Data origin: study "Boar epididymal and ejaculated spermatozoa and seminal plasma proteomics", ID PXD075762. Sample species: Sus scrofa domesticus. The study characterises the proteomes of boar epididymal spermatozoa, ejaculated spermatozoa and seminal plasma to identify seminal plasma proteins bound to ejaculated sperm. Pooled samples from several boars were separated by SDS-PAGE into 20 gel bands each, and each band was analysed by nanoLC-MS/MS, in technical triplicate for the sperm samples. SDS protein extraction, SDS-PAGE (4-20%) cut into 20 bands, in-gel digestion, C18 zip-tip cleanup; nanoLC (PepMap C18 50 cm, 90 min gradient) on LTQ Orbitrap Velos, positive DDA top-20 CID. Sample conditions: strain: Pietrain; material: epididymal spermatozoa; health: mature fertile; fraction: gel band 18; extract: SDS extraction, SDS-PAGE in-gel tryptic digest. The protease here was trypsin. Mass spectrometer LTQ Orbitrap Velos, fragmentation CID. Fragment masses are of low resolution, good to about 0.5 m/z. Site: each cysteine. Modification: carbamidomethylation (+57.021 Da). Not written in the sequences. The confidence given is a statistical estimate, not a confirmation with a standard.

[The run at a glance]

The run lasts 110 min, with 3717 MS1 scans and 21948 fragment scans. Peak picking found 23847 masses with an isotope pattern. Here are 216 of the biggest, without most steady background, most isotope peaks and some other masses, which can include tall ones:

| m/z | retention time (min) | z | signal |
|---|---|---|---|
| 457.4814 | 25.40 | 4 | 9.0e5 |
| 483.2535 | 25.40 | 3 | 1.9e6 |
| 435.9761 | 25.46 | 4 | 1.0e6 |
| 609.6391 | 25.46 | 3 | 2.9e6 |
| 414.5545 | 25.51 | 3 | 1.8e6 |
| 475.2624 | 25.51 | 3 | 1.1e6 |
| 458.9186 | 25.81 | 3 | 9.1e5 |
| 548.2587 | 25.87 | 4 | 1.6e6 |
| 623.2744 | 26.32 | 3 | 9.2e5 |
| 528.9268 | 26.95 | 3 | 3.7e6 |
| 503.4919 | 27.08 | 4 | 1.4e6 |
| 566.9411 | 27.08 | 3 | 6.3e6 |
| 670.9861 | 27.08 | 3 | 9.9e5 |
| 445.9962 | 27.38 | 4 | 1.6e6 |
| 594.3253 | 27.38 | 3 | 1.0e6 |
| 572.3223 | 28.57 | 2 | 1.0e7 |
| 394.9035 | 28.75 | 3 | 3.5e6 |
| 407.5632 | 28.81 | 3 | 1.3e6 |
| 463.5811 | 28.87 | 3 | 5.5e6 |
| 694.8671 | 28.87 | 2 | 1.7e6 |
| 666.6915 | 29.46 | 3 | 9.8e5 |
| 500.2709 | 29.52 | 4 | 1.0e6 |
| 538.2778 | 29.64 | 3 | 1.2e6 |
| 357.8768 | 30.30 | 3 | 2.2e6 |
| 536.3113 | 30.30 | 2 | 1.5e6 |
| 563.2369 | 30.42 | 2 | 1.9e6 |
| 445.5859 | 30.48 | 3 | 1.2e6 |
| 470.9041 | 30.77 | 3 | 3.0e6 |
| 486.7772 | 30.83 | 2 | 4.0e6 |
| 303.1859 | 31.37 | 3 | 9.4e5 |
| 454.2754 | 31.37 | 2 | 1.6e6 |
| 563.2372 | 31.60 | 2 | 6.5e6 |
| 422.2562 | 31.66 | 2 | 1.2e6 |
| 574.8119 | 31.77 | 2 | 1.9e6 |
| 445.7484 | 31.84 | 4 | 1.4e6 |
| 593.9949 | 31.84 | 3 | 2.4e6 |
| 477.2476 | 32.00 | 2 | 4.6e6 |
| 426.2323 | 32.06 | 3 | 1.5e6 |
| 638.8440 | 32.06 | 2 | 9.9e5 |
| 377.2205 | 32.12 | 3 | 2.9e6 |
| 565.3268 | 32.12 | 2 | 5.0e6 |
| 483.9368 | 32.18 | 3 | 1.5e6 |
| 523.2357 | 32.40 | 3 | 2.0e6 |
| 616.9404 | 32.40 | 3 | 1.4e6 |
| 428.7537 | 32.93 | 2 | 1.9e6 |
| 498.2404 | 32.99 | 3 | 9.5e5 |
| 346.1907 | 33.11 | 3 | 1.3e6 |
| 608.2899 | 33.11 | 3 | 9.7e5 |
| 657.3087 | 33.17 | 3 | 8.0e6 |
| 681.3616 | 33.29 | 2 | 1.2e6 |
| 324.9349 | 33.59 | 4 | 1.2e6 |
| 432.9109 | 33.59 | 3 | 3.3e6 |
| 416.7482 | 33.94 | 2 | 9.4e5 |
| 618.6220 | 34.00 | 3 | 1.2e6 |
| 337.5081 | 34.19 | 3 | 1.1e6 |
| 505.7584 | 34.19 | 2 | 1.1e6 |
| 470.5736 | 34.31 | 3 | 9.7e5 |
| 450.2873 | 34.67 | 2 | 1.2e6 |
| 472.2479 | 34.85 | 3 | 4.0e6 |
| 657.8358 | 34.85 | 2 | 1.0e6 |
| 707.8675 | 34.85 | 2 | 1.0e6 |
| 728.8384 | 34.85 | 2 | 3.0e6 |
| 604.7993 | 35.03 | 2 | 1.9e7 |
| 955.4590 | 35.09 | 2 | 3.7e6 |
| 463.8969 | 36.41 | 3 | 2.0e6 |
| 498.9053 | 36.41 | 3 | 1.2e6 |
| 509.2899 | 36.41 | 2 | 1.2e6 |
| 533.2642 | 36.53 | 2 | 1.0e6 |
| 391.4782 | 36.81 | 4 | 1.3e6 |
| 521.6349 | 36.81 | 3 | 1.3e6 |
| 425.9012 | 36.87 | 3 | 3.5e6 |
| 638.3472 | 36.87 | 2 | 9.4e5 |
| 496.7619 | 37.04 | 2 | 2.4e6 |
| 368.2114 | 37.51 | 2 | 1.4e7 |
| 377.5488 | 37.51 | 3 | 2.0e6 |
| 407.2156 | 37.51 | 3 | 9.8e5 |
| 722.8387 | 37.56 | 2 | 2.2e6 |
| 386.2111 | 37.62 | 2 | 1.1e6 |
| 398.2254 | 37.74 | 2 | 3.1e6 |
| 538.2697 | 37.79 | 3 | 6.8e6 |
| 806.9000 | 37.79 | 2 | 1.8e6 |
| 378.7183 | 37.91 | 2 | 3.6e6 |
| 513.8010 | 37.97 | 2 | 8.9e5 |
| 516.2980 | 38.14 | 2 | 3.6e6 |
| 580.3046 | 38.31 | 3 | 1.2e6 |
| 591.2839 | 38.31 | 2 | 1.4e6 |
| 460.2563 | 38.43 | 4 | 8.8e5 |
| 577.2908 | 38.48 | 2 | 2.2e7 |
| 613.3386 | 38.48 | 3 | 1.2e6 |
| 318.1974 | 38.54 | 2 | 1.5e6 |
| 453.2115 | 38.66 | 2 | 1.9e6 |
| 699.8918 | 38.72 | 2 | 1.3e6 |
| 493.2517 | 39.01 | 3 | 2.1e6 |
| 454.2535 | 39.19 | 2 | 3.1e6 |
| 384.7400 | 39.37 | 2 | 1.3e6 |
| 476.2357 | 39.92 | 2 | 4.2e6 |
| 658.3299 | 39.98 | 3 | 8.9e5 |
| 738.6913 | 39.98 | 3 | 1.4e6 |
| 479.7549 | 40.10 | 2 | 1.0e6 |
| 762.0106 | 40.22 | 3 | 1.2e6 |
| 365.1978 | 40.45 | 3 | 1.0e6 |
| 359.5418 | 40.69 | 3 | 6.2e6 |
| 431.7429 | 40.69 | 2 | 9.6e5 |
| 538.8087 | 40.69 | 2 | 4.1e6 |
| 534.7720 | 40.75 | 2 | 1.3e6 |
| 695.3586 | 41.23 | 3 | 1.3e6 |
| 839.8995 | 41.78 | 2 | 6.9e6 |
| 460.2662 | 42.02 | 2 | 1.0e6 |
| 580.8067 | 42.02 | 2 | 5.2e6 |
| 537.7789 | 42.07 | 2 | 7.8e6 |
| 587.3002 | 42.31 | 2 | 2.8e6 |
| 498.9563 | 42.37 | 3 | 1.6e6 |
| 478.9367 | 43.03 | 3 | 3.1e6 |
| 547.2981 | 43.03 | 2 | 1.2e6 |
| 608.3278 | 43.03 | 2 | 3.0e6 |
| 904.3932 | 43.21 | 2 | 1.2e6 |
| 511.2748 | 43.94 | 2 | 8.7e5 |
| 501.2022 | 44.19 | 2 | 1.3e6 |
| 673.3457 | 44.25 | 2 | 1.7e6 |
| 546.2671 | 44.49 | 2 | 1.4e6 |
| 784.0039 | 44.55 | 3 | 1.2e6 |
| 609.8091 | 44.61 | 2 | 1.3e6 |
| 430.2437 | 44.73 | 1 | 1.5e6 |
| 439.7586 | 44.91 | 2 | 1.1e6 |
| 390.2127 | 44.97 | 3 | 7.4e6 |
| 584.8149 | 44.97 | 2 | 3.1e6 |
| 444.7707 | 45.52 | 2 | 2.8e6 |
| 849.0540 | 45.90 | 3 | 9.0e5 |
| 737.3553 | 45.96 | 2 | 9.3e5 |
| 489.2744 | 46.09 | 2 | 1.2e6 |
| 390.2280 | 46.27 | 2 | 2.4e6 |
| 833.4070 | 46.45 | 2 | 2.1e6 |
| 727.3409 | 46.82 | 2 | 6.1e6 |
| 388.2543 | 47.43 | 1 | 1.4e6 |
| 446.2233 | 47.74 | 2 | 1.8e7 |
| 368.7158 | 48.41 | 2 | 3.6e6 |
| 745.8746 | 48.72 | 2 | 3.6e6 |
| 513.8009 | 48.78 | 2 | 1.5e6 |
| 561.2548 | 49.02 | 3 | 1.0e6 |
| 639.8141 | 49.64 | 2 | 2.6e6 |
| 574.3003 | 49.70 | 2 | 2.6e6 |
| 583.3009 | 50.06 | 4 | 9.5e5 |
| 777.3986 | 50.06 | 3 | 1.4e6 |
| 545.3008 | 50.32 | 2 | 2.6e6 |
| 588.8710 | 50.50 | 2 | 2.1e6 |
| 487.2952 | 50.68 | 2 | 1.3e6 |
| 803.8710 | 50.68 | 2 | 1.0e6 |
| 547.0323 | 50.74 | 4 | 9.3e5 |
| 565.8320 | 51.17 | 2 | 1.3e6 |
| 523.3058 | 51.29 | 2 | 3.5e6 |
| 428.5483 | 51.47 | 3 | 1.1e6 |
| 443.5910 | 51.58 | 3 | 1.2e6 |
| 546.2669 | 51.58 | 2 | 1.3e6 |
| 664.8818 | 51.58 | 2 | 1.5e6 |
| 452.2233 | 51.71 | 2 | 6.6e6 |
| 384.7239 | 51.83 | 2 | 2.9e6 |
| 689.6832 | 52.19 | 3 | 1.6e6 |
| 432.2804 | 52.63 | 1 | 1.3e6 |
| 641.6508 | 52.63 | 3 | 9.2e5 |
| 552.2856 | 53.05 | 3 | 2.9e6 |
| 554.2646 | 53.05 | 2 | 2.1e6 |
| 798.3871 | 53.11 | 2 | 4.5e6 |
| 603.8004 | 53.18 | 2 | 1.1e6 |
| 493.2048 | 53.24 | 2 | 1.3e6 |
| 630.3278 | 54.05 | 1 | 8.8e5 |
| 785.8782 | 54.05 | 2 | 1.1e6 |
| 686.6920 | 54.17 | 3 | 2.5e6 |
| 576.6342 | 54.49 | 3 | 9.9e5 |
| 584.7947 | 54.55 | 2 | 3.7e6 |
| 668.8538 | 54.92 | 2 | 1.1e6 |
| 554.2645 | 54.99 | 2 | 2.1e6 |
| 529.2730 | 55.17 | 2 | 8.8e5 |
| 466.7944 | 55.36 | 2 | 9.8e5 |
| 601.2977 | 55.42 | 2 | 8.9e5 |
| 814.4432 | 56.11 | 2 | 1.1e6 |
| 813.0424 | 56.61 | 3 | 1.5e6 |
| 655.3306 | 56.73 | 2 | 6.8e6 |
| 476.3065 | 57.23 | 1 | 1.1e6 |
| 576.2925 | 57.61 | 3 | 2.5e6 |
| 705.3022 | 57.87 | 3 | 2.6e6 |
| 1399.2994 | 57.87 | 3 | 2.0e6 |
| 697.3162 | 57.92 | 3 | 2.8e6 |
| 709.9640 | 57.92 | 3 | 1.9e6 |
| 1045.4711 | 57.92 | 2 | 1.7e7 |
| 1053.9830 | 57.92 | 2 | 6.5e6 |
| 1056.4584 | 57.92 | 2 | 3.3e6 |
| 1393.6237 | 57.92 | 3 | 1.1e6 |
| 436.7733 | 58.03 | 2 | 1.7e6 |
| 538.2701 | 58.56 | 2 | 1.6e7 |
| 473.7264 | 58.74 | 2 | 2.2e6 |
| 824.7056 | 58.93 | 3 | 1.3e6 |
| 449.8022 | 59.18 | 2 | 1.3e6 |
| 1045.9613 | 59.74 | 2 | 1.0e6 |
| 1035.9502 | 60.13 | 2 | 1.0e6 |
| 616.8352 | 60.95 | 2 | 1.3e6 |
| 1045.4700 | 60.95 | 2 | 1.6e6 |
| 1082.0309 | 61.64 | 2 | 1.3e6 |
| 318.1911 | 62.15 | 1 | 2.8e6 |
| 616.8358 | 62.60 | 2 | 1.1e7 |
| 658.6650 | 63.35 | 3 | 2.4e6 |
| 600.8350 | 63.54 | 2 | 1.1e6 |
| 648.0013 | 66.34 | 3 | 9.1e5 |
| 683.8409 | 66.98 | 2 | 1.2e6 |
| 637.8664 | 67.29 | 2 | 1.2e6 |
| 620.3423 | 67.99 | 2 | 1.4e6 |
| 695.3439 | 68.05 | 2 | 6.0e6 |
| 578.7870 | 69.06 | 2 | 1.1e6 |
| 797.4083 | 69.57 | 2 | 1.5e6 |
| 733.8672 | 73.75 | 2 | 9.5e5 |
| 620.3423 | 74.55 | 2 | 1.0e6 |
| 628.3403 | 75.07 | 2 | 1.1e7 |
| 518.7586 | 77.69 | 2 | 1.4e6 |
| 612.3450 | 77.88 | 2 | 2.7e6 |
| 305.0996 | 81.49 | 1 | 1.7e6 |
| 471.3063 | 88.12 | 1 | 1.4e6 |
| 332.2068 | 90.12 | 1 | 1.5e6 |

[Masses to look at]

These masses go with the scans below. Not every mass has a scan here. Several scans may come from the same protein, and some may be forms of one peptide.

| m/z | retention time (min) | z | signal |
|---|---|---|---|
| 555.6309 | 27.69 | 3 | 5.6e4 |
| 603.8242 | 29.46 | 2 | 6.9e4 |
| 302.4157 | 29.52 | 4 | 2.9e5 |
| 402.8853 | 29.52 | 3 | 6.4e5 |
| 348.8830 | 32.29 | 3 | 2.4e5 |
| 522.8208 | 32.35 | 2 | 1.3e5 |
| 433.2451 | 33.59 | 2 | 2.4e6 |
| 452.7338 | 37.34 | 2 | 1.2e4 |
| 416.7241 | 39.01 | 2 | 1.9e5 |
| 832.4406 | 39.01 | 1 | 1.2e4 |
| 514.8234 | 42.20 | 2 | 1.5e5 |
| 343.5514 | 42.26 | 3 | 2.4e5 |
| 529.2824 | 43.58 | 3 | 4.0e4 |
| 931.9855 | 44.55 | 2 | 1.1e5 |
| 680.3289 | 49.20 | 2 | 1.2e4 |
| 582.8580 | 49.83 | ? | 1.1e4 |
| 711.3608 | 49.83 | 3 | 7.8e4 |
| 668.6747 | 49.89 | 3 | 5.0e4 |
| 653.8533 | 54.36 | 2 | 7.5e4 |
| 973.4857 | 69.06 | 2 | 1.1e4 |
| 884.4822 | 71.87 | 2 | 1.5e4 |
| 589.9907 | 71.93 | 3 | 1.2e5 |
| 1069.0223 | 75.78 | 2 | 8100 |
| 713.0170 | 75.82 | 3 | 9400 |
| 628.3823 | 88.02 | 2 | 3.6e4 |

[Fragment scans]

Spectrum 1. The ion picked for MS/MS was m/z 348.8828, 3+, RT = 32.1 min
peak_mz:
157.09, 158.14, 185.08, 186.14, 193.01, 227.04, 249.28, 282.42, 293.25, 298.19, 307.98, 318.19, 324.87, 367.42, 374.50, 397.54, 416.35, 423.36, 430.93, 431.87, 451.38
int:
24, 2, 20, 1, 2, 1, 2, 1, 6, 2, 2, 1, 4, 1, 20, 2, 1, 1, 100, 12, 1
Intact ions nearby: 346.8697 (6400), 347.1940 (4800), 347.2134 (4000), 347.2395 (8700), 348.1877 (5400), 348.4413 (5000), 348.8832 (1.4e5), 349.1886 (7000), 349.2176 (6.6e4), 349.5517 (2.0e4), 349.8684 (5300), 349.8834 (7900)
Assigned peaks: {"430.93": "y7++", "157.09": "a2 or y1-H2O", "374.50": "y6++", "185.08": "b2", "324.87": "y5++", "298.19": "b3"}
Candidate: ALLVLM[Oxidation]GRR - 0.90

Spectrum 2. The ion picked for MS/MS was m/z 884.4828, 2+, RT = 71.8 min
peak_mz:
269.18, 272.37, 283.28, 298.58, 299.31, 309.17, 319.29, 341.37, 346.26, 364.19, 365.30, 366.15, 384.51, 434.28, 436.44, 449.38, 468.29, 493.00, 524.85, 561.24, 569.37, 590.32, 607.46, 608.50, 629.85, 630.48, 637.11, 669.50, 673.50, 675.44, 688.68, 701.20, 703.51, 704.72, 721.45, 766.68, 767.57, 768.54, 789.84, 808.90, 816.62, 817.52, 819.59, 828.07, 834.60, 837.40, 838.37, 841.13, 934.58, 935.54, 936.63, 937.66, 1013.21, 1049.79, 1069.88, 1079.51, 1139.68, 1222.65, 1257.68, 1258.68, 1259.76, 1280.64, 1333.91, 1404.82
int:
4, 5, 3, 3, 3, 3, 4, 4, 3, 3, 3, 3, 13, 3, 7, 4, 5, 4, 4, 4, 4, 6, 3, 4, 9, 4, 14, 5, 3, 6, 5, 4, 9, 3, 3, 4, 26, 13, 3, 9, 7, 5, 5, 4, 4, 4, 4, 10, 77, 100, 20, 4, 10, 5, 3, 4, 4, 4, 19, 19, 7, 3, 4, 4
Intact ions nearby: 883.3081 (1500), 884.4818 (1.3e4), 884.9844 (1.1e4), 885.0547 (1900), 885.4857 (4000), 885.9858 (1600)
Assigned peaks: {"934.58": "y8", "1257.68": "y11", "1258.68": "y11 isotope", "841.13": "y14++", "629.85": "y11++", "703.51": "b6-H2O", "816.62": "b7-H2O", "590.32": "b5-H2O", "669.50": "y5", "272.37": "y2", "817.52": "b7-H2O isotope", "834.60": "b7", "1333.91": "b12", "766.68": "y6", "608.50": "b5", "1404.82": "y12", "837.40": "y7", "721.45": "b6", "364.19": "b3", "346.26": "b3-H2O"}
Candidate: SLYFPLLPAPPHYPR - 0.99

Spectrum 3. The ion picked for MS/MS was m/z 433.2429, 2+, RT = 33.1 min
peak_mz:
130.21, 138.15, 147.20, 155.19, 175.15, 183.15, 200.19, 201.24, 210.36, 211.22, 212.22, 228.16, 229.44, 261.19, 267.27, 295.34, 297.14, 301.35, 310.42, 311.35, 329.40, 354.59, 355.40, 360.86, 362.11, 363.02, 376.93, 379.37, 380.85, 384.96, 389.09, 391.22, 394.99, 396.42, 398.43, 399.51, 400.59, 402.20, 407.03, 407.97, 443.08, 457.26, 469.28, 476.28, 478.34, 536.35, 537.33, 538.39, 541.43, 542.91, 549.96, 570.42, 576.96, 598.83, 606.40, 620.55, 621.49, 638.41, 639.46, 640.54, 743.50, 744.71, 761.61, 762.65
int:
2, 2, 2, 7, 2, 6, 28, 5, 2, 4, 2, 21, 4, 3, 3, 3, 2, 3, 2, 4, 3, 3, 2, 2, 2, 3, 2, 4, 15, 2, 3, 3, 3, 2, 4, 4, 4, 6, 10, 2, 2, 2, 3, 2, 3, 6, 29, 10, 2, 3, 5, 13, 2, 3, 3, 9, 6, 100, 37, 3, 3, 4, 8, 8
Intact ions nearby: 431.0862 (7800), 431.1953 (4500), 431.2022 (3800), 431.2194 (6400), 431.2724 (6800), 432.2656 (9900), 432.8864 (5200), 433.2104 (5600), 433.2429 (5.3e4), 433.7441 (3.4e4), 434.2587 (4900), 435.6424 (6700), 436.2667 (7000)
Assigned peaks: {"638.41": "y5", "639.46": "y5 isotope", "537.33": "y4", "200.19": "a2", "228.16": "b2", "211.22": "b2-NH3", "147.20": "y1"}
Candidate: NLTINYK - 0.45; else anything else - 0.55

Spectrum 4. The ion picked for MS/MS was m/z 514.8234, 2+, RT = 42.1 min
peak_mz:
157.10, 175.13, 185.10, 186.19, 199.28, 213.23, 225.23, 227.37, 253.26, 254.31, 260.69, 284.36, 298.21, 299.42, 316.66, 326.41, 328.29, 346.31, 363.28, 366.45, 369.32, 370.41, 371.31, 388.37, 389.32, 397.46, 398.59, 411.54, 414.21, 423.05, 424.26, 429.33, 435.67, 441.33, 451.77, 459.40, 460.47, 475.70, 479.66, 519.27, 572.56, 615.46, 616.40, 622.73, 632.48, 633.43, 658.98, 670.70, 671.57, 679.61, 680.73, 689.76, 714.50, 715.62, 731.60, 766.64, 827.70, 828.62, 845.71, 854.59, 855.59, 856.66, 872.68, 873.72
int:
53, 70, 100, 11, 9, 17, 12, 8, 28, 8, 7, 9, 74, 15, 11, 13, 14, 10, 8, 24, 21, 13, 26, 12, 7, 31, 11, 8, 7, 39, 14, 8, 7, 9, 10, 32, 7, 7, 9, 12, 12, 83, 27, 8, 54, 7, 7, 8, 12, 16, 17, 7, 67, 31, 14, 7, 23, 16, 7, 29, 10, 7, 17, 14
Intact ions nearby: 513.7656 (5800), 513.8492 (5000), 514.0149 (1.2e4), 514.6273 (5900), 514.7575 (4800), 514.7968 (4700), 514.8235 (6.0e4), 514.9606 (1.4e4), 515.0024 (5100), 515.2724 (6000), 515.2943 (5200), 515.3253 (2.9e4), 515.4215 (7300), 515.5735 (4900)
Compared with scan 1, the neutral mass is about 15.99 Da lighter. Recurring here: scan 1's b2 and b3. Shifted by that mass, divided by the ion's charge: that scan's y6++ to 366.45, y7++ to 423.05.
Assigned peaks: {"185.10": "b2", "298.21": "b3", "175.13": "y1", "632.48": "y5", "157.10": "a2 or y1-H2O", "423.05": "y7++", "397.46": "b4", "854.59": "b8", "366.45": "y6++", "369.32": "a4", "731.60": "y6", "519.27": "y4", "388.37": "y3", "398.59": "b4 isotope", "855.59": "b8 isotope", "633.43": "y5 isotope"}
Candidate: ALLVLMGRR - 0.99

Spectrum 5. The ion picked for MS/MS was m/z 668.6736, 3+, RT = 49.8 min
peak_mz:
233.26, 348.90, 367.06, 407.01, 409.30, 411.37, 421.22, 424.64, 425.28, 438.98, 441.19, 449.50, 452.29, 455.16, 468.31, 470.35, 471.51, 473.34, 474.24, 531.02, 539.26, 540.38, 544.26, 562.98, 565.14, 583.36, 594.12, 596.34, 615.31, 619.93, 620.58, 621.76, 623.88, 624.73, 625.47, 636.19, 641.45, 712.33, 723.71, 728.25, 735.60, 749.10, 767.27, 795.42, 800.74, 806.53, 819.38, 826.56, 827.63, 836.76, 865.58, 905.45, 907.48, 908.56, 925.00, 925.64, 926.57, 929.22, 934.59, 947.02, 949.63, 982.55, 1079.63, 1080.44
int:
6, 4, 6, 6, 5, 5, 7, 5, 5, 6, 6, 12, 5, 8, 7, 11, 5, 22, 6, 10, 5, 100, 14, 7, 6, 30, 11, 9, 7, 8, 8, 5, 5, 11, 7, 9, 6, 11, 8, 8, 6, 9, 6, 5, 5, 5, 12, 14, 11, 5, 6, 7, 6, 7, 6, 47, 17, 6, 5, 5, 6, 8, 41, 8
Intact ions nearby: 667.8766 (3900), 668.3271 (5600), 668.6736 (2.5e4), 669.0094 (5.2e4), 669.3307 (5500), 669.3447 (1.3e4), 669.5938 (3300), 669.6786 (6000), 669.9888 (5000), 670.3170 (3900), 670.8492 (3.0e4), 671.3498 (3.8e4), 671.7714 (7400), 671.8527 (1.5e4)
Assigned peaks: {"540.38": "y9++", "925.64": "b8", "1079.63": "y9", "583.36": "b5", "473.34": "y4", "926.57": "b8 isotope", "826.56": "b7", "544.26": "y5", "819.38": "y7", "470.35": "b4", "712.33": "b6", "982.55": "y8", "1080.44": "y9 isotope", "641.45": "y6-H2O", "474.24": "y4 isotope", "865.58": "b15++"}
Candidate: KDLLIENVPYCDAPTQK - 0.99

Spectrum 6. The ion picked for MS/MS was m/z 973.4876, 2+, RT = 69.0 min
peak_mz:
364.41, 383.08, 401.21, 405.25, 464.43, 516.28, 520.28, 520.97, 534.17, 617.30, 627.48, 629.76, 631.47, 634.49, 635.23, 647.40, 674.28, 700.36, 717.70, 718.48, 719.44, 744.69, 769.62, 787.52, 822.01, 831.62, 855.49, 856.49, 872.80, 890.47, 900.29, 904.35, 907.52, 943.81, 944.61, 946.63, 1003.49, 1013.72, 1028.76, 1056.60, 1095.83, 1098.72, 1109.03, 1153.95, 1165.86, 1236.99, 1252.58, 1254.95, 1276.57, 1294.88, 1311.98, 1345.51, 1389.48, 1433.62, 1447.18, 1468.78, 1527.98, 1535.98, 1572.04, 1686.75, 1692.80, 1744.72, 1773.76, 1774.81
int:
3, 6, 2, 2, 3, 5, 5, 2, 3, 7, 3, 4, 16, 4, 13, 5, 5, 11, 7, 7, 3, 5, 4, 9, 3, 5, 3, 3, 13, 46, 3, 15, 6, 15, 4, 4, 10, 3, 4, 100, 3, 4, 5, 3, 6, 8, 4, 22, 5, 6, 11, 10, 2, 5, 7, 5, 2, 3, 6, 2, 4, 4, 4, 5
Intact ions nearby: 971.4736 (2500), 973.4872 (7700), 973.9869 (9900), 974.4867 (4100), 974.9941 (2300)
Assigned peaks: {"1056.60": "b10", "890.47": "y9", "1254.95": "b12", "943.81": "b9", "635.23": "y6", "1311.98": "b13", "1003.49": "y10", "1236.99": "b12-H2O", "617.30": "y6-H2O", "1572.04": "b15", "1294.88": "b13-NH3", "769.62": "b7", "1692.80": "y17", "944.61": "b9 isotope", "1028.76": "a10", "1153.95": "b11", "856.49": "b8"}
Candidate: RPSAFPLSSLPTGPYDSPG - 0.99

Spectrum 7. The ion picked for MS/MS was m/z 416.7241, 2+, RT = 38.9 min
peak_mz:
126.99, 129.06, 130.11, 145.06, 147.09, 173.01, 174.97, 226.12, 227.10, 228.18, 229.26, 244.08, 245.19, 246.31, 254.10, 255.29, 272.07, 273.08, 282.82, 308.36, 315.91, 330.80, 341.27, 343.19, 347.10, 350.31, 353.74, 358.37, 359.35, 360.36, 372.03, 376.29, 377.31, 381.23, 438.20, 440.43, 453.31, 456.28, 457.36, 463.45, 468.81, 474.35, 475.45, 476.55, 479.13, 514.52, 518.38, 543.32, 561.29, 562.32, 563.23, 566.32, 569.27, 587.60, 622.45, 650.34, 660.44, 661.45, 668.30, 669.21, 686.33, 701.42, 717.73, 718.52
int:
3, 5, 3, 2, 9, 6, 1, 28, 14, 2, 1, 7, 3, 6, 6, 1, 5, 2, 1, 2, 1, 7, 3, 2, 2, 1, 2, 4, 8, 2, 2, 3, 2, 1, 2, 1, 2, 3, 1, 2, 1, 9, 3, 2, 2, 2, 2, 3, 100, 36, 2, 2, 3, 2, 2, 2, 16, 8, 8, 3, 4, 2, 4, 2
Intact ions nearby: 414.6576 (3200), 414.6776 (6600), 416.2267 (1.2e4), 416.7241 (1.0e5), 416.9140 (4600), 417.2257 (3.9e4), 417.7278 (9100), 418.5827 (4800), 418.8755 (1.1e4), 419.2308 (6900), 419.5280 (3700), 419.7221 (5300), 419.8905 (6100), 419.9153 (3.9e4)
Assigned peaks: {"561.29": "y5", "562.32": "y5 isotope", "660.44": "y6", "474.35": "y4", "147.09": "y1", "668.30": "b7-H2O", "359.35": "y3 or b4", "661.45": "y6 isotope", "244.08": "a3", "330.80": "y6++", "246.31": "y2", "254.10": "b3-H2O", "173.01": "b2", "129.06": "y1-H2O", "686.33": "b7", "475.45": "y4 isotope", "669.21": "b7-H2O isotope", "569.27": "b6-H2O", "543.32": "y5-H2O"}
Candidate: N[Deamidated]GVSDIVK - 0.95

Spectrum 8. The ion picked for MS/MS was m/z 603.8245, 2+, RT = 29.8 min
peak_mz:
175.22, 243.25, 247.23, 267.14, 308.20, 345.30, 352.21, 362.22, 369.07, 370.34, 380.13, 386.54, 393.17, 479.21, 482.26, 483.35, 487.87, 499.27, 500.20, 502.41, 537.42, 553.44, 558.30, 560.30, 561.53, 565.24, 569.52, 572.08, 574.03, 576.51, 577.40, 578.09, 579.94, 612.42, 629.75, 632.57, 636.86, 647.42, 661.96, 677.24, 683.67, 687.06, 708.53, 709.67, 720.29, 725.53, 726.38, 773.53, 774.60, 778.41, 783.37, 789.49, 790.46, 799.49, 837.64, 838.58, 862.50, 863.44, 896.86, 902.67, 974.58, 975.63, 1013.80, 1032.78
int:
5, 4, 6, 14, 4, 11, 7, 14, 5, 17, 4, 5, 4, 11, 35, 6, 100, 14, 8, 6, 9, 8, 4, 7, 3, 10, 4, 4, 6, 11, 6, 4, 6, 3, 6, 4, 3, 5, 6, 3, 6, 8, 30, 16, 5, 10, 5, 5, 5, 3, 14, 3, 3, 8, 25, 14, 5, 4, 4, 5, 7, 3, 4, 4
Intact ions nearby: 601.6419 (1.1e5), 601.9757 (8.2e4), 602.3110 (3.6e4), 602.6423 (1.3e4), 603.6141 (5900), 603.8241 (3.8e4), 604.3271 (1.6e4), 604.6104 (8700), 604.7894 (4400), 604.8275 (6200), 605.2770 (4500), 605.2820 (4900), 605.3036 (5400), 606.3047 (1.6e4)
Assigned peaks: {"487.87": "y8++", "482.26": "y4", "708.53": "y6", "837.64": "y7", "370.34": "b3", "709.67": "y6 isotope", "838.58": "y7 isotope", "499.27": "b4", "345.30": "y3", "725.53": "b6", "553.44": "y9++", "974.58": "y8", "352.21": "b3-H2O", "483.35": "y4 isotope", "175.22": "y1", "862.50": "b7", "726.38": "b6 isotope", "1032.78": "b9", "975.63": "y8 isotope", "612.42": "b5"}
Candidate: TMHELIHGLR - 0.99

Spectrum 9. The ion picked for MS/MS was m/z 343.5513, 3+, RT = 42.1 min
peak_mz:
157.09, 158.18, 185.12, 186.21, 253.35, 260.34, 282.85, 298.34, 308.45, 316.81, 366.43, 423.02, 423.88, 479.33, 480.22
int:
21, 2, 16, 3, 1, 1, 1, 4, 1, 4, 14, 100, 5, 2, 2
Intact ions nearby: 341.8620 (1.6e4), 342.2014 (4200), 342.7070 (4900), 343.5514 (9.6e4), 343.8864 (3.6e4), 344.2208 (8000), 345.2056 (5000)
The same neutral mass as scan 4, in a different charge state and at about the same time. Recurring here: that scan's b2, b3, y6++ and y7++.
Assigned peaks: {"423.02": "y7++", "157.09": "a2 or y1-H2O", "185.12": "b2", "366.43": "y6++", "316.81": "y5++", "298.34": "b3", "479.33": "y8++"}
Candidate: ALLVLMGRR - 0.99

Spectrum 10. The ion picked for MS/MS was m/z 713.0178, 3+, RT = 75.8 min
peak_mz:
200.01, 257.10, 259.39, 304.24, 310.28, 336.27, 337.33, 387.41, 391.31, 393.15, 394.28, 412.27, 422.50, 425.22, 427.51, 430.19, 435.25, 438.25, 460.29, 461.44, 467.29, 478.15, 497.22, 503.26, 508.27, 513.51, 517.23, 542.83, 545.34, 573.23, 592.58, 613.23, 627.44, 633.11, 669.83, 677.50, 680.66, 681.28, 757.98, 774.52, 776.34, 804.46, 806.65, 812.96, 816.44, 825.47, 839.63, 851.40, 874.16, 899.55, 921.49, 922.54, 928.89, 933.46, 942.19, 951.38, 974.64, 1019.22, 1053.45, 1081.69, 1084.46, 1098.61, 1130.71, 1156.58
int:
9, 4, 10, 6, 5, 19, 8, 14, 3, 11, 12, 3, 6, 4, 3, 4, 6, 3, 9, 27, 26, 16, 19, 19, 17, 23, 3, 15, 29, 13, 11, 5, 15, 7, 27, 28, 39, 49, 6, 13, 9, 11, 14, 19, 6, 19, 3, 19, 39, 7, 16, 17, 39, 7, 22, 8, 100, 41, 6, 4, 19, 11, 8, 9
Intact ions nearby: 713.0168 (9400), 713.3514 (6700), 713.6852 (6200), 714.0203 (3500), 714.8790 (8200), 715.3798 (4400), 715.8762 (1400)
Assigned peaks: {"974.64": "y17++", "874.16": "y15++", "461.44": "y8++", "1084.46": "y9", "851.40": "b7-H2O", "812.96": "b14++", "921.49": "y8", "478.15": "b4", "542.83": "y9++", "573.23": "b5-H2O", "1053.45": "b9", "304.24": "b2", "257.10": "y4++", "391.31": "b3"}
Candidate: [Acetyl]-M[Oxidation]NSSLDYLAYPVIVSNHR - 0.90

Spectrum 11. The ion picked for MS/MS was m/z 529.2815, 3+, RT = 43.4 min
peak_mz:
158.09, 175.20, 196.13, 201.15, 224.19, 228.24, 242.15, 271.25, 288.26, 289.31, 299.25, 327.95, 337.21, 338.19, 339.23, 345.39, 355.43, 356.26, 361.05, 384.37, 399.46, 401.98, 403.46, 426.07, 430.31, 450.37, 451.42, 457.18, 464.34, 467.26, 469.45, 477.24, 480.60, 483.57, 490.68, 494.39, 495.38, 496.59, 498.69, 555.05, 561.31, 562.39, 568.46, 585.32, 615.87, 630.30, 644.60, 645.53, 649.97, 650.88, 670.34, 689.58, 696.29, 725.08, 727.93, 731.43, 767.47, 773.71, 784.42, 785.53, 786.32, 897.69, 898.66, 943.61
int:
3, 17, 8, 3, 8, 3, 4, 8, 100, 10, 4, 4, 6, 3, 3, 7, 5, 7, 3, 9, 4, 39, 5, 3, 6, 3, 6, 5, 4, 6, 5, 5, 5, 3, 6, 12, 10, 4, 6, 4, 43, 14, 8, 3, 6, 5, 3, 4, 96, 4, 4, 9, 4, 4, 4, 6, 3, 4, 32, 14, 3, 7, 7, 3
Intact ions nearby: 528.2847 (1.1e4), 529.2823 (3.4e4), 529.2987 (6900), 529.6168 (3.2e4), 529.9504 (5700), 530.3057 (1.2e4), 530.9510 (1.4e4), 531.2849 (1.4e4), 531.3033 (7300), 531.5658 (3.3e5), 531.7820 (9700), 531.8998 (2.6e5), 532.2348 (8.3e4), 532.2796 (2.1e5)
Assigned peaks: {"288.26": "y2", "649.97": "b11++", "561.31": "y5", "401.98": "y7++", "784.42": "b6", "175.20": "y1", "785.53": "b6 isotope", "562.39": "y5 isotope", "689.58": "y6", "568.46": "b4", "345.39": "y6++", "356.26": "b2", "469.45": "b3", "403.46": "y3", "725.08": "y12++"}
Candidate: HW[Dioxidation]LVTDIKGTDIR - 0.90

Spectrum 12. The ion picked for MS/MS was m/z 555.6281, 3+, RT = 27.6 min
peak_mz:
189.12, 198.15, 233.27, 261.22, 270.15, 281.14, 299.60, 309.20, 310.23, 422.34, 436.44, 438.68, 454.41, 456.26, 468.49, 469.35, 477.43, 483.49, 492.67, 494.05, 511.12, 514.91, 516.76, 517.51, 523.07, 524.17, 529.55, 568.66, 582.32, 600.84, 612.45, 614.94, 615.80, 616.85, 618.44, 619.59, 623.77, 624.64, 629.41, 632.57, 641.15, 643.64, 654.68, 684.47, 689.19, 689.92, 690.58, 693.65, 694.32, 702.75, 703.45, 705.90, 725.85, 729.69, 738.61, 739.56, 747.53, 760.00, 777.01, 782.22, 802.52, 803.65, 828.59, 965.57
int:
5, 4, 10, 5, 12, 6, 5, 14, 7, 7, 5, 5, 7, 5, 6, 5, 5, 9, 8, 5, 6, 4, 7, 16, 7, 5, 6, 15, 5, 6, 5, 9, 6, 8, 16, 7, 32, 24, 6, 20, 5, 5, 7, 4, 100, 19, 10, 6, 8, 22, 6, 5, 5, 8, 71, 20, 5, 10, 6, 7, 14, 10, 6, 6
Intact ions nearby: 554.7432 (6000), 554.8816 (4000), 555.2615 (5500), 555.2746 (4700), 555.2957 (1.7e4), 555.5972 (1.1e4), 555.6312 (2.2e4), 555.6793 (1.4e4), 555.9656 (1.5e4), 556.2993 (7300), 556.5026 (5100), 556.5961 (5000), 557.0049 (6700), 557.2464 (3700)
Assigned peaks: {"689.19": "y12++", "738.61": "y13++", "623.77": "y11-H2O++ or y11-NH3++", "702.75": "b13++", "632.57": "y11++", "568.66": "y10++", "270.15": "b3-H2O", "483.49": "y8++", "694.32": "b13-NH3++ or b13-H2O++", "965.57": "y8", "612.45": "y5", "189.12": "b2"}
Candidate: TSVIQGIHTDHNTLK via the M+1 peak - 0.75; else TSVIQ[Deamidated]GIHTDHNTLK - 0.10; else anything else - 0.15

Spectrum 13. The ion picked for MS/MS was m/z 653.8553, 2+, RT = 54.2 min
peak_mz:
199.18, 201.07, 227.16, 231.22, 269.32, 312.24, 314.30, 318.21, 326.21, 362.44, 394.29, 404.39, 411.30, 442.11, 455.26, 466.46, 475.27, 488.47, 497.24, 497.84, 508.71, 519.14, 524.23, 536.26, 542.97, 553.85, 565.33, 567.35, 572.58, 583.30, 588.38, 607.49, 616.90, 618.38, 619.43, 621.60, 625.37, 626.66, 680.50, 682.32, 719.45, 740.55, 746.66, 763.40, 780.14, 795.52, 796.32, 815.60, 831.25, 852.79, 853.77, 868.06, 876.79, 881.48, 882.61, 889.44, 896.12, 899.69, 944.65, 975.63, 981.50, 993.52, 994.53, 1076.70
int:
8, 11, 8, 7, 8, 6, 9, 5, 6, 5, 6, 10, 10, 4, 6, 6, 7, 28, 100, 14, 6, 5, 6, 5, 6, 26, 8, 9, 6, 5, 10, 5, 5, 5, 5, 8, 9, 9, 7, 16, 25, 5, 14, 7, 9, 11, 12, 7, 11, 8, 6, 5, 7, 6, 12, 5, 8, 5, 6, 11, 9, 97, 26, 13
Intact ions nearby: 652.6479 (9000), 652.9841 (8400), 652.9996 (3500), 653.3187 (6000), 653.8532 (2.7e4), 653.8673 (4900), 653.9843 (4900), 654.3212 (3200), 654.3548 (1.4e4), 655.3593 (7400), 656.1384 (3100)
Assigned peaks: {"497.24": "y9++", "993.52": "y9", "488.47": "y9-H2O++", "994.53": "y9 isotope", "553.85": "y10++", "682.32": "y6", "1076.70": "b10", "201.07": "b2", "795.52": "y7", "411.30": "b4", "314.30": "b3", "625.37": "b6", "852.79": "b8", "565.33": "y5-H2O", "231.22": "y2", "455.26": "y4", "853.77": "b8 isotope", "583.30": "y5", "318.21": "y3", "607.49": "b6-H2O"}
Candidate: SIIPTIVQHSPD - 0.99

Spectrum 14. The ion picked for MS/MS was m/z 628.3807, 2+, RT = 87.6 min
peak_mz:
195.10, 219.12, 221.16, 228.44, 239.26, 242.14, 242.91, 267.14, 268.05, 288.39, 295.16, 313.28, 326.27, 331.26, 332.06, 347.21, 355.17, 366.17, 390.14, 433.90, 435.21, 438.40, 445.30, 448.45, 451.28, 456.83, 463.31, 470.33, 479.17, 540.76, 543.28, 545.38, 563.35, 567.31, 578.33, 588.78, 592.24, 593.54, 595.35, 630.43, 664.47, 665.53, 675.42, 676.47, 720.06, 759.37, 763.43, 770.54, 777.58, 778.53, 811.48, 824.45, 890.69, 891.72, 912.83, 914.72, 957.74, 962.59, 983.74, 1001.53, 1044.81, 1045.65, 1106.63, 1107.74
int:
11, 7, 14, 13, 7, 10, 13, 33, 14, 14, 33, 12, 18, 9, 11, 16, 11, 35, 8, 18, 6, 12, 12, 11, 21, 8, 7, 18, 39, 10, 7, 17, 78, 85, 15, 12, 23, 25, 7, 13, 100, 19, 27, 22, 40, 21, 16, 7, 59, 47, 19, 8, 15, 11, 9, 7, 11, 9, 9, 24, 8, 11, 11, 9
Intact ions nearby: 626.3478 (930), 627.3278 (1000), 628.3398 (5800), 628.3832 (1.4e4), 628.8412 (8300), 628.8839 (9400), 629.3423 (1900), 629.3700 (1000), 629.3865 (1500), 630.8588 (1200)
Assigned peaks: {"664.47": "y6", "567.31": "y5", "777.58": "y7", "479.17": "b4", "366.17": "b3", "592.24": "b5", "451.28": "a4", "665.53": "y6 isotope", "890.69": "y8", "891.72": "y8 isotope", "242.14": "y2-H2O"}
Candidate: LHDILPHLGIK - 0.25; else anything else - 0.75

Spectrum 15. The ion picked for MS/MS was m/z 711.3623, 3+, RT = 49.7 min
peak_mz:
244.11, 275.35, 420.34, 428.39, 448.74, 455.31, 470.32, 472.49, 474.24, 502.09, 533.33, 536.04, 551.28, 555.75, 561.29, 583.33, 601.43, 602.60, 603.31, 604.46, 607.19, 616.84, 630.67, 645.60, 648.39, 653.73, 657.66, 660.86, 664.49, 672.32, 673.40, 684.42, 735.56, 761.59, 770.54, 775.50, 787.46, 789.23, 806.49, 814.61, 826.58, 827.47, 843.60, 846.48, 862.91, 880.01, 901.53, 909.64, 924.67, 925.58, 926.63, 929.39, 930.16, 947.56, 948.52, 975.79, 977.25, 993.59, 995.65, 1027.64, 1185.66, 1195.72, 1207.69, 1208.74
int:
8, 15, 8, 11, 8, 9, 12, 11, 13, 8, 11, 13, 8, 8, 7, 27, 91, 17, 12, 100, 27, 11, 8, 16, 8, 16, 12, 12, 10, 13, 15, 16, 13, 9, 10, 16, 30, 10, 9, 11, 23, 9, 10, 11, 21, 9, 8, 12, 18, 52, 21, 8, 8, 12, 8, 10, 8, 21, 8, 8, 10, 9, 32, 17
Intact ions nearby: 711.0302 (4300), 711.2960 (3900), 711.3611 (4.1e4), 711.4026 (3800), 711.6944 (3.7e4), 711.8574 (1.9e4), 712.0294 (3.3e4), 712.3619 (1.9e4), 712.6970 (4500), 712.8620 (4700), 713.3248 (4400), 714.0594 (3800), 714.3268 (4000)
Relative to scan 5, this peptide measures about 128.07 Da heavier. Recurring here: scan 5's b4, b7 and b8. Moved by the same mass, divided by the ion's charge: scan 5's y4 to 601.43 (y5 here), y5 to 672.32 (y6 here), y7 to 947.56 (y8 here), y9 to 1207.69 (y10 here), y9++ to 604.46 (y10++ here).
Assigned peaks: {"604.46": "y10++", "601.43": "y5", "925.58": "b8", "1207.69": "y10", "787.46": "y7", "583.33": "b5 or y5-H2O", "826.58": "b7", "926.63": "b8 isotope", "993.59": "b17++ or y17-H2O++", "602.60": "y5 isotope", "1208.74": "y10 isotope", "653.73": "y11++", "775.50": "y13++", "275.35": "y2", "673.40": "b11++", "672.32": "y6", "947.56": "y8", "470.32": "b4", "770.54": "y7-NH3", "1185.66": "b10", "827.47": "b7 isotope", "244.11": "b2", "555.75": "y9++", "948.52": "y8 isotope"}
Candidate: KDLLIENVPYCDAPTQKQ - 0.99

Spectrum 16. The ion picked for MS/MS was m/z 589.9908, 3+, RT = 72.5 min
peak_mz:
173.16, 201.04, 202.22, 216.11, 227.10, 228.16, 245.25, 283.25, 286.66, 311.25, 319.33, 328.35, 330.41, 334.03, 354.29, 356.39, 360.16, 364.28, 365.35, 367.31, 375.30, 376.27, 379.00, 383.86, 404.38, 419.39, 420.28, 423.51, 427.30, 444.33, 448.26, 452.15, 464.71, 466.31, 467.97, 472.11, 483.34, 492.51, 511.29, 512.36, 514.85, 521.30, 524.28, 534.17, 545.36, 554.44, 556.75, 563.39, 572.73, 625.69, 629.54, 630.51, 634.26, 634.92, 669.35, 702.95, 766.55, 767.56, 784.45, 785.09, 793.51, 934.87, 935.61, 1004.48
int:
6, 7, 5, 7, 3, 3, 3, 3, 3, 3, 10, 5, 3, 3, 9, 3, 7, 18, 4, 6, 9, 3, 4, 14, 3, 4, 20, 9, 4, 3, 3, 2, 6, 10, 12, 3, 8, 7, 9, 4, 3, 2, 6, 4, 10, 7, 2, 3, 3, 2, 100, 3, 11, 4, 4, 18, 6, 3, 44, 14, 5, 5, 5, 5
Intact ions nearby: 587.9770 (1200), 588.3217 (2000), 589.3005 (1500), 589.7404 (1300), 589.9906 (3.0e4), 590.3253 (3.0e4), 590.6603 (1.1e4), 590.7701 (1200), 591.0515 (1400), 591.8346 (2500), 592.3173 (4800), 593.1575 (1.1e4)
The same neutral mass as scan 2, in a different charge state. Shared peaks include scan 2's b3, y5, y6 and y11++.
Assigned peaks: {"629.54": "y11++", "784.45": "y13++", "420.28": "y11+++", "364.28": "b3", "702.95": "y12++", "383.86": "y6++", "467.97": "y8++", "466.31": "b8++", "511.29": "b4", "483.34": "a4", "201.04": "b2", "173.16": "a2", "524.28": "y9++", "766.55": "y6", "669.35": "y5", "419.39": "y7++", "365.35": "b3 isotope", "512.36": "b4 isotope", "767.56": "y6 isotope"}
Candidate: SLYFPLLPAPPHYPR - 0.99

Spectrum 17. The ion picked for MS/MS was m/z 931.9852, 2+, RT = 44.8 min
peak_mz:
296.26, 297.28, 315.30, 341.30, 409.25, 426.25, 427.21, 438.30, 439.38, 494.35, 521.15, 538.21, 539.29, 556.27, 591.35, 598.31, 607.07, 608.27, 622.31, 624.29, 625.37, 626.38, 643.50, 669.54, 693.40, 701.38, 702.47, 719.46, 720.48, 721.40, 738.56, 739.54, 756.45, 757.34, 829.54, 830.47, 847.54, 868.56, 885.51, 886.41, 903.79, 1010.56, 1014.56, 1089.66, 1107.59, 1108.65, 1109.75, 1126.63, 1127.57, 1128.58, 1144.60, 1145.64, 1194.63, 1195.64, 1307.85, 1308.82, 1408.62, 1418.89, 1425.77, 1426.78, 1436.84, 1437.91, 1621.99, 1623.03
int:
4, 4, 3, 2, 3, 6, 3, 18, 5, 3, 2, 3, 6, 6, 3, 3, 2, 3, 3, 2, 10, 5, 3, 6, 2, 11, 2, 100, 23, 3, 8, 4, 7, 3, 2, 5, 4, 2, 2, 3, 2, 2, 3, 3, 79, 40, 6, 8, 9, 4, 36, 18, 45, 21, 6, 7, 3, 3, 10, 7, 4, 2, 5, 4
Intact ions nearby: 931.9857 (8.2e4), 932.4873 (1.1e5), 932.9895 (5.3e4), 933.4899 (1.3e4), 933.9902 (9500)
Assigned peaks: {"719.46": "y7", "1107.59": "y10", "1194.63": "y11", "1108.65": "y10 isotope", "1144.60": "b10", "720.48": "y7 isotope", "1195.64": "y11 isotope", "438.30": "y4", "1145.64": "b10 isotope", "701.38": "y7-H2O", "1425.77": "b13", "1127.57": "b10-NH3", "738.56": "b7-H2O", "1126.63": "b10-H2O", "1426.78": "b13 isotope", "756.45": "b7", "1307.85": "y12", "556.27": "b5", "539.29": "b5-NH3", "669.54": "b6", "1621.99": "y15", "439.38": "y4 isotope", "830.47": "y8-NH3", "847.54": "y8", "1623.03": "y15 isotope", "1128.58": "b10-NH3 isotope", "1436.84": "y13", "622.31": "y6", "1089.66": "y10-H2O", "1408.62": "b13-NH3", "757.34": "b7 isotope", "538.21": "b5-H2O", "409.25": "b4-H2O", "341.30": "y3", "829.54": "y8-H2O", "1437.91": "y13 isotope", "1010.56": "y9"}
Candidate: IQGQELSPYQPPSPPPK - 0.99

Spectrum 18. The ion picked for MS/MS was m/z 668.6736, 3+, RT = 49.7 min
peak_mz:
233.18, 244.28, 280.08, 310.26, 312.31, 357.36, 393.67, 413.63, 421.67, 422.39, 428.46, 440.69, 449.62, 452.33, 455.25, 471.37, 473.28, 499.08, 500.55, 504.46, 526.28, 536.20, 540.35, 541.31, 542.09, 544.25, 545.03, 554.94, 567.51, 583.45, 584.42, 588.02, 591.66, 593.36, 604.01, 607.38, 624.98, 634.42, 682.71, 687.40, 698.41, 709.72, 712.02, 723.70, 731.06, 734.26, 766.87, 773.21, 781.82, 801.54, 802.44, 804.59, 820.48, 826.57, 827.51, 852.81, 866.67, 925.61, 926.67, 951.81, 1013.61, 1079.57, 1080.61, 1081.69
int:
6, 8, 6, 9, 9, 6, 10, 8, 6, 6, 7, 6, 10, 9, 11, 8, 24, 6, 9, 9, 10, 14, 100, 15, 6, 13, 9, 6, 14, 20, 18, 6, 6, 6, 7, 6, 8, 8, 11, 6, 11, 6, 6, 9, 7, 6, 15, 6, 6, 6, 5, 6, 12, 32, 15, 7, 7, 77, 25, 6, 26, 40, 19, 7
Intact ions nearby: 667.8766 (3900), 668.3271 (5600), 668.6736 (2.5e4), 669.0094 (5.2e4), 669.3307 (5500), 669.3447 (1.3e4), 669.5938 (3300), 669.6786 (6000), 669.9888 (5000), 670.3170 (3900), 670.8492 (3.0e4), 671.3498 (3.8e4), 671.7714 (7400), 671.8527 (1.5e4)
The same precursor as scan 5 and at about the same time. The peaks in common include that scan's b5, b7, b8, y4, y5, y9 and y9++.
Assigned peaks: {"540.35": "y9++", "925.61": "b8", "1079.57": "y9", "826.57": "b7", "926.67": "b8 isotope", "473.28": "y4", "583.45": "b5", "1080.61": "y9 isotope", "827.51": "b7 isotope", "766.87": "b13++", "544.25": "y5", "526.28": "y5-H2O", "452.33": "b4-H2O", "244.28": "b2", "731.06": "b12++", "357.36": "b3", "593.36": "b10++"}
Candidate: KDLLIENVPYCDAPTQK - 0.99

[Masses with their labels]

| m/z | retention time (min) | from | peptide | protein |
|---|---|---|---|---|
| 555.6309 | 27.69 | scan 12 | TSVIQGIHTDHNTLK via the M+1 peak (modification uncertain) | LYRM7 |
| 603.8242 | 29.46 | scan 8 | TMHELIHGLR | PFN3 |
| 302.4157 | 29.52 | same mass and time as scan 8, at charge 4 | TMHELIHGLR | PFN3 |
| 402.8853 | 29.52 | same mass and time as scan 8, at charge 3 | TMHELIHGLR | PFN3 |
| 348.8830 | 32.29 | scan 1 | ALLVLM[Oxidation]GRR | PFN3 |
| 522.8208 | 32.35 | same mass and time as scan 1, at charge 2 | ALLVLM[Oxidation]GRR | PFN3 |
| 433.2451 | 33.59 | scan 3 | NLTINYK (only a guess) | - |
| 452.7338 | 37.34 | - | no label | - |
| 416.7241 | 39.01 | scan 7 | N[Deamidated]GVSDIVK | LDHC |
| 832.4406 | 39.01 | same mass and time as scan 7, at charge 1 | N[Deamidated]GVSDIVK | LDHC |
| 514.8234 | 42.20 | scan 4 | ALLVLMGRR | PFN3 |
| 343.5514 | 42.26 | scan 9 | ALLVLMGRR | PFN3 |
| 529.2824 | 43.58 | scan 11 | HW[Dioxidation]LVTDIKGTDIR | PEBP4 |
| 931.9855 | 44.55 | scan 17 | IQGQELSPYQPPSPPPK | PEBP4 |
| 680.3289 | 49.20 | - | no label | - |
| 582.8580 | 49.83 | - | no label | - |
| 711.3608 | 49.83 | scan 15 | KDLLIENVPYCDAPTQKQ | LYRM7 |
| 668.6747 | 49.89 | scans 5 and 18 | KDLLIENVPYCDAPTQK | LYRM7 |
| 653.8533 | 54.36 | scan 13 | SIIPTIVQHSPD | LDHC |
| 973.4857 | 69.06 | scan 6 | RPSAFPLSSLPTGPYDSPG | Uncharacterized protein (A0A8D1L8S2) |
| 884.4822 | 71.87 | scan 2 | SLYFPLLPAPPHYPR | Uncharacterized protein (A0A8D1L8S2) |
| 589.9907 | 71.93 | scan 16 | SLYFPLLPAPPHYPR | Uncharacterized protein (A0A8D1L8S2) |
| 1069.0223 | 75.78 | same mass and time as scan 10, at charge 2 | [Acetyl]-M[Oxidation]NSSLDYLAYPVIVSNHR | CFAP97 domain containing 1 (A0A8D1CGG7) |
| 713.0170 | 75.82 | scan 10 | [Acetyl]-M[Oxidation]NSSLDYLAYPVIVSNHR | CFAP97 domain containing 1 (A0A8D1CGG7) |
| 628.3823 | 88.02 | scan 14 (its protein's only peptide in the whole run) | LHDILPHLGIK (only a guess) | Serpin domain-containing protein (A0A8D0PGG6), if the peptide is right (rests on one peptide) |

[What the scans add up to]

- Scans 1, 4, 8 and 9: 2 peptides of Profilin (PFN3, K4IWU4). These scans cover residues 106-114 and 124-133 of its 137 residues.
- Scans 2, 6 and 16: 2 peptides of Uncharacterized protein (A0A8D1L8S2). These scans cover residues 181-195 and 259-277 of its 286 residues.
- Scans 5, 12, 15 and 18: 3 peptides of Complex III assembly factor LYRM7 (LYRM7, A0A4X1UM46). These scans cover residues 68-82 and 87-104 of its 104 residues.
- Scans 7 and 13: 2 peptides of L-lactate dehydrogenase C chain (LDHC, Q9TSX5). These scans cover residues 119-130 and 298-305 of its 332 residues.
- Scans 11 and 17: 2 peptides of Phosphatidylethanolamine binding protein 4 (PEBP4, A0A4X1VEI0). These scans cover residues 200-212 and 216-232 of its 310 residues.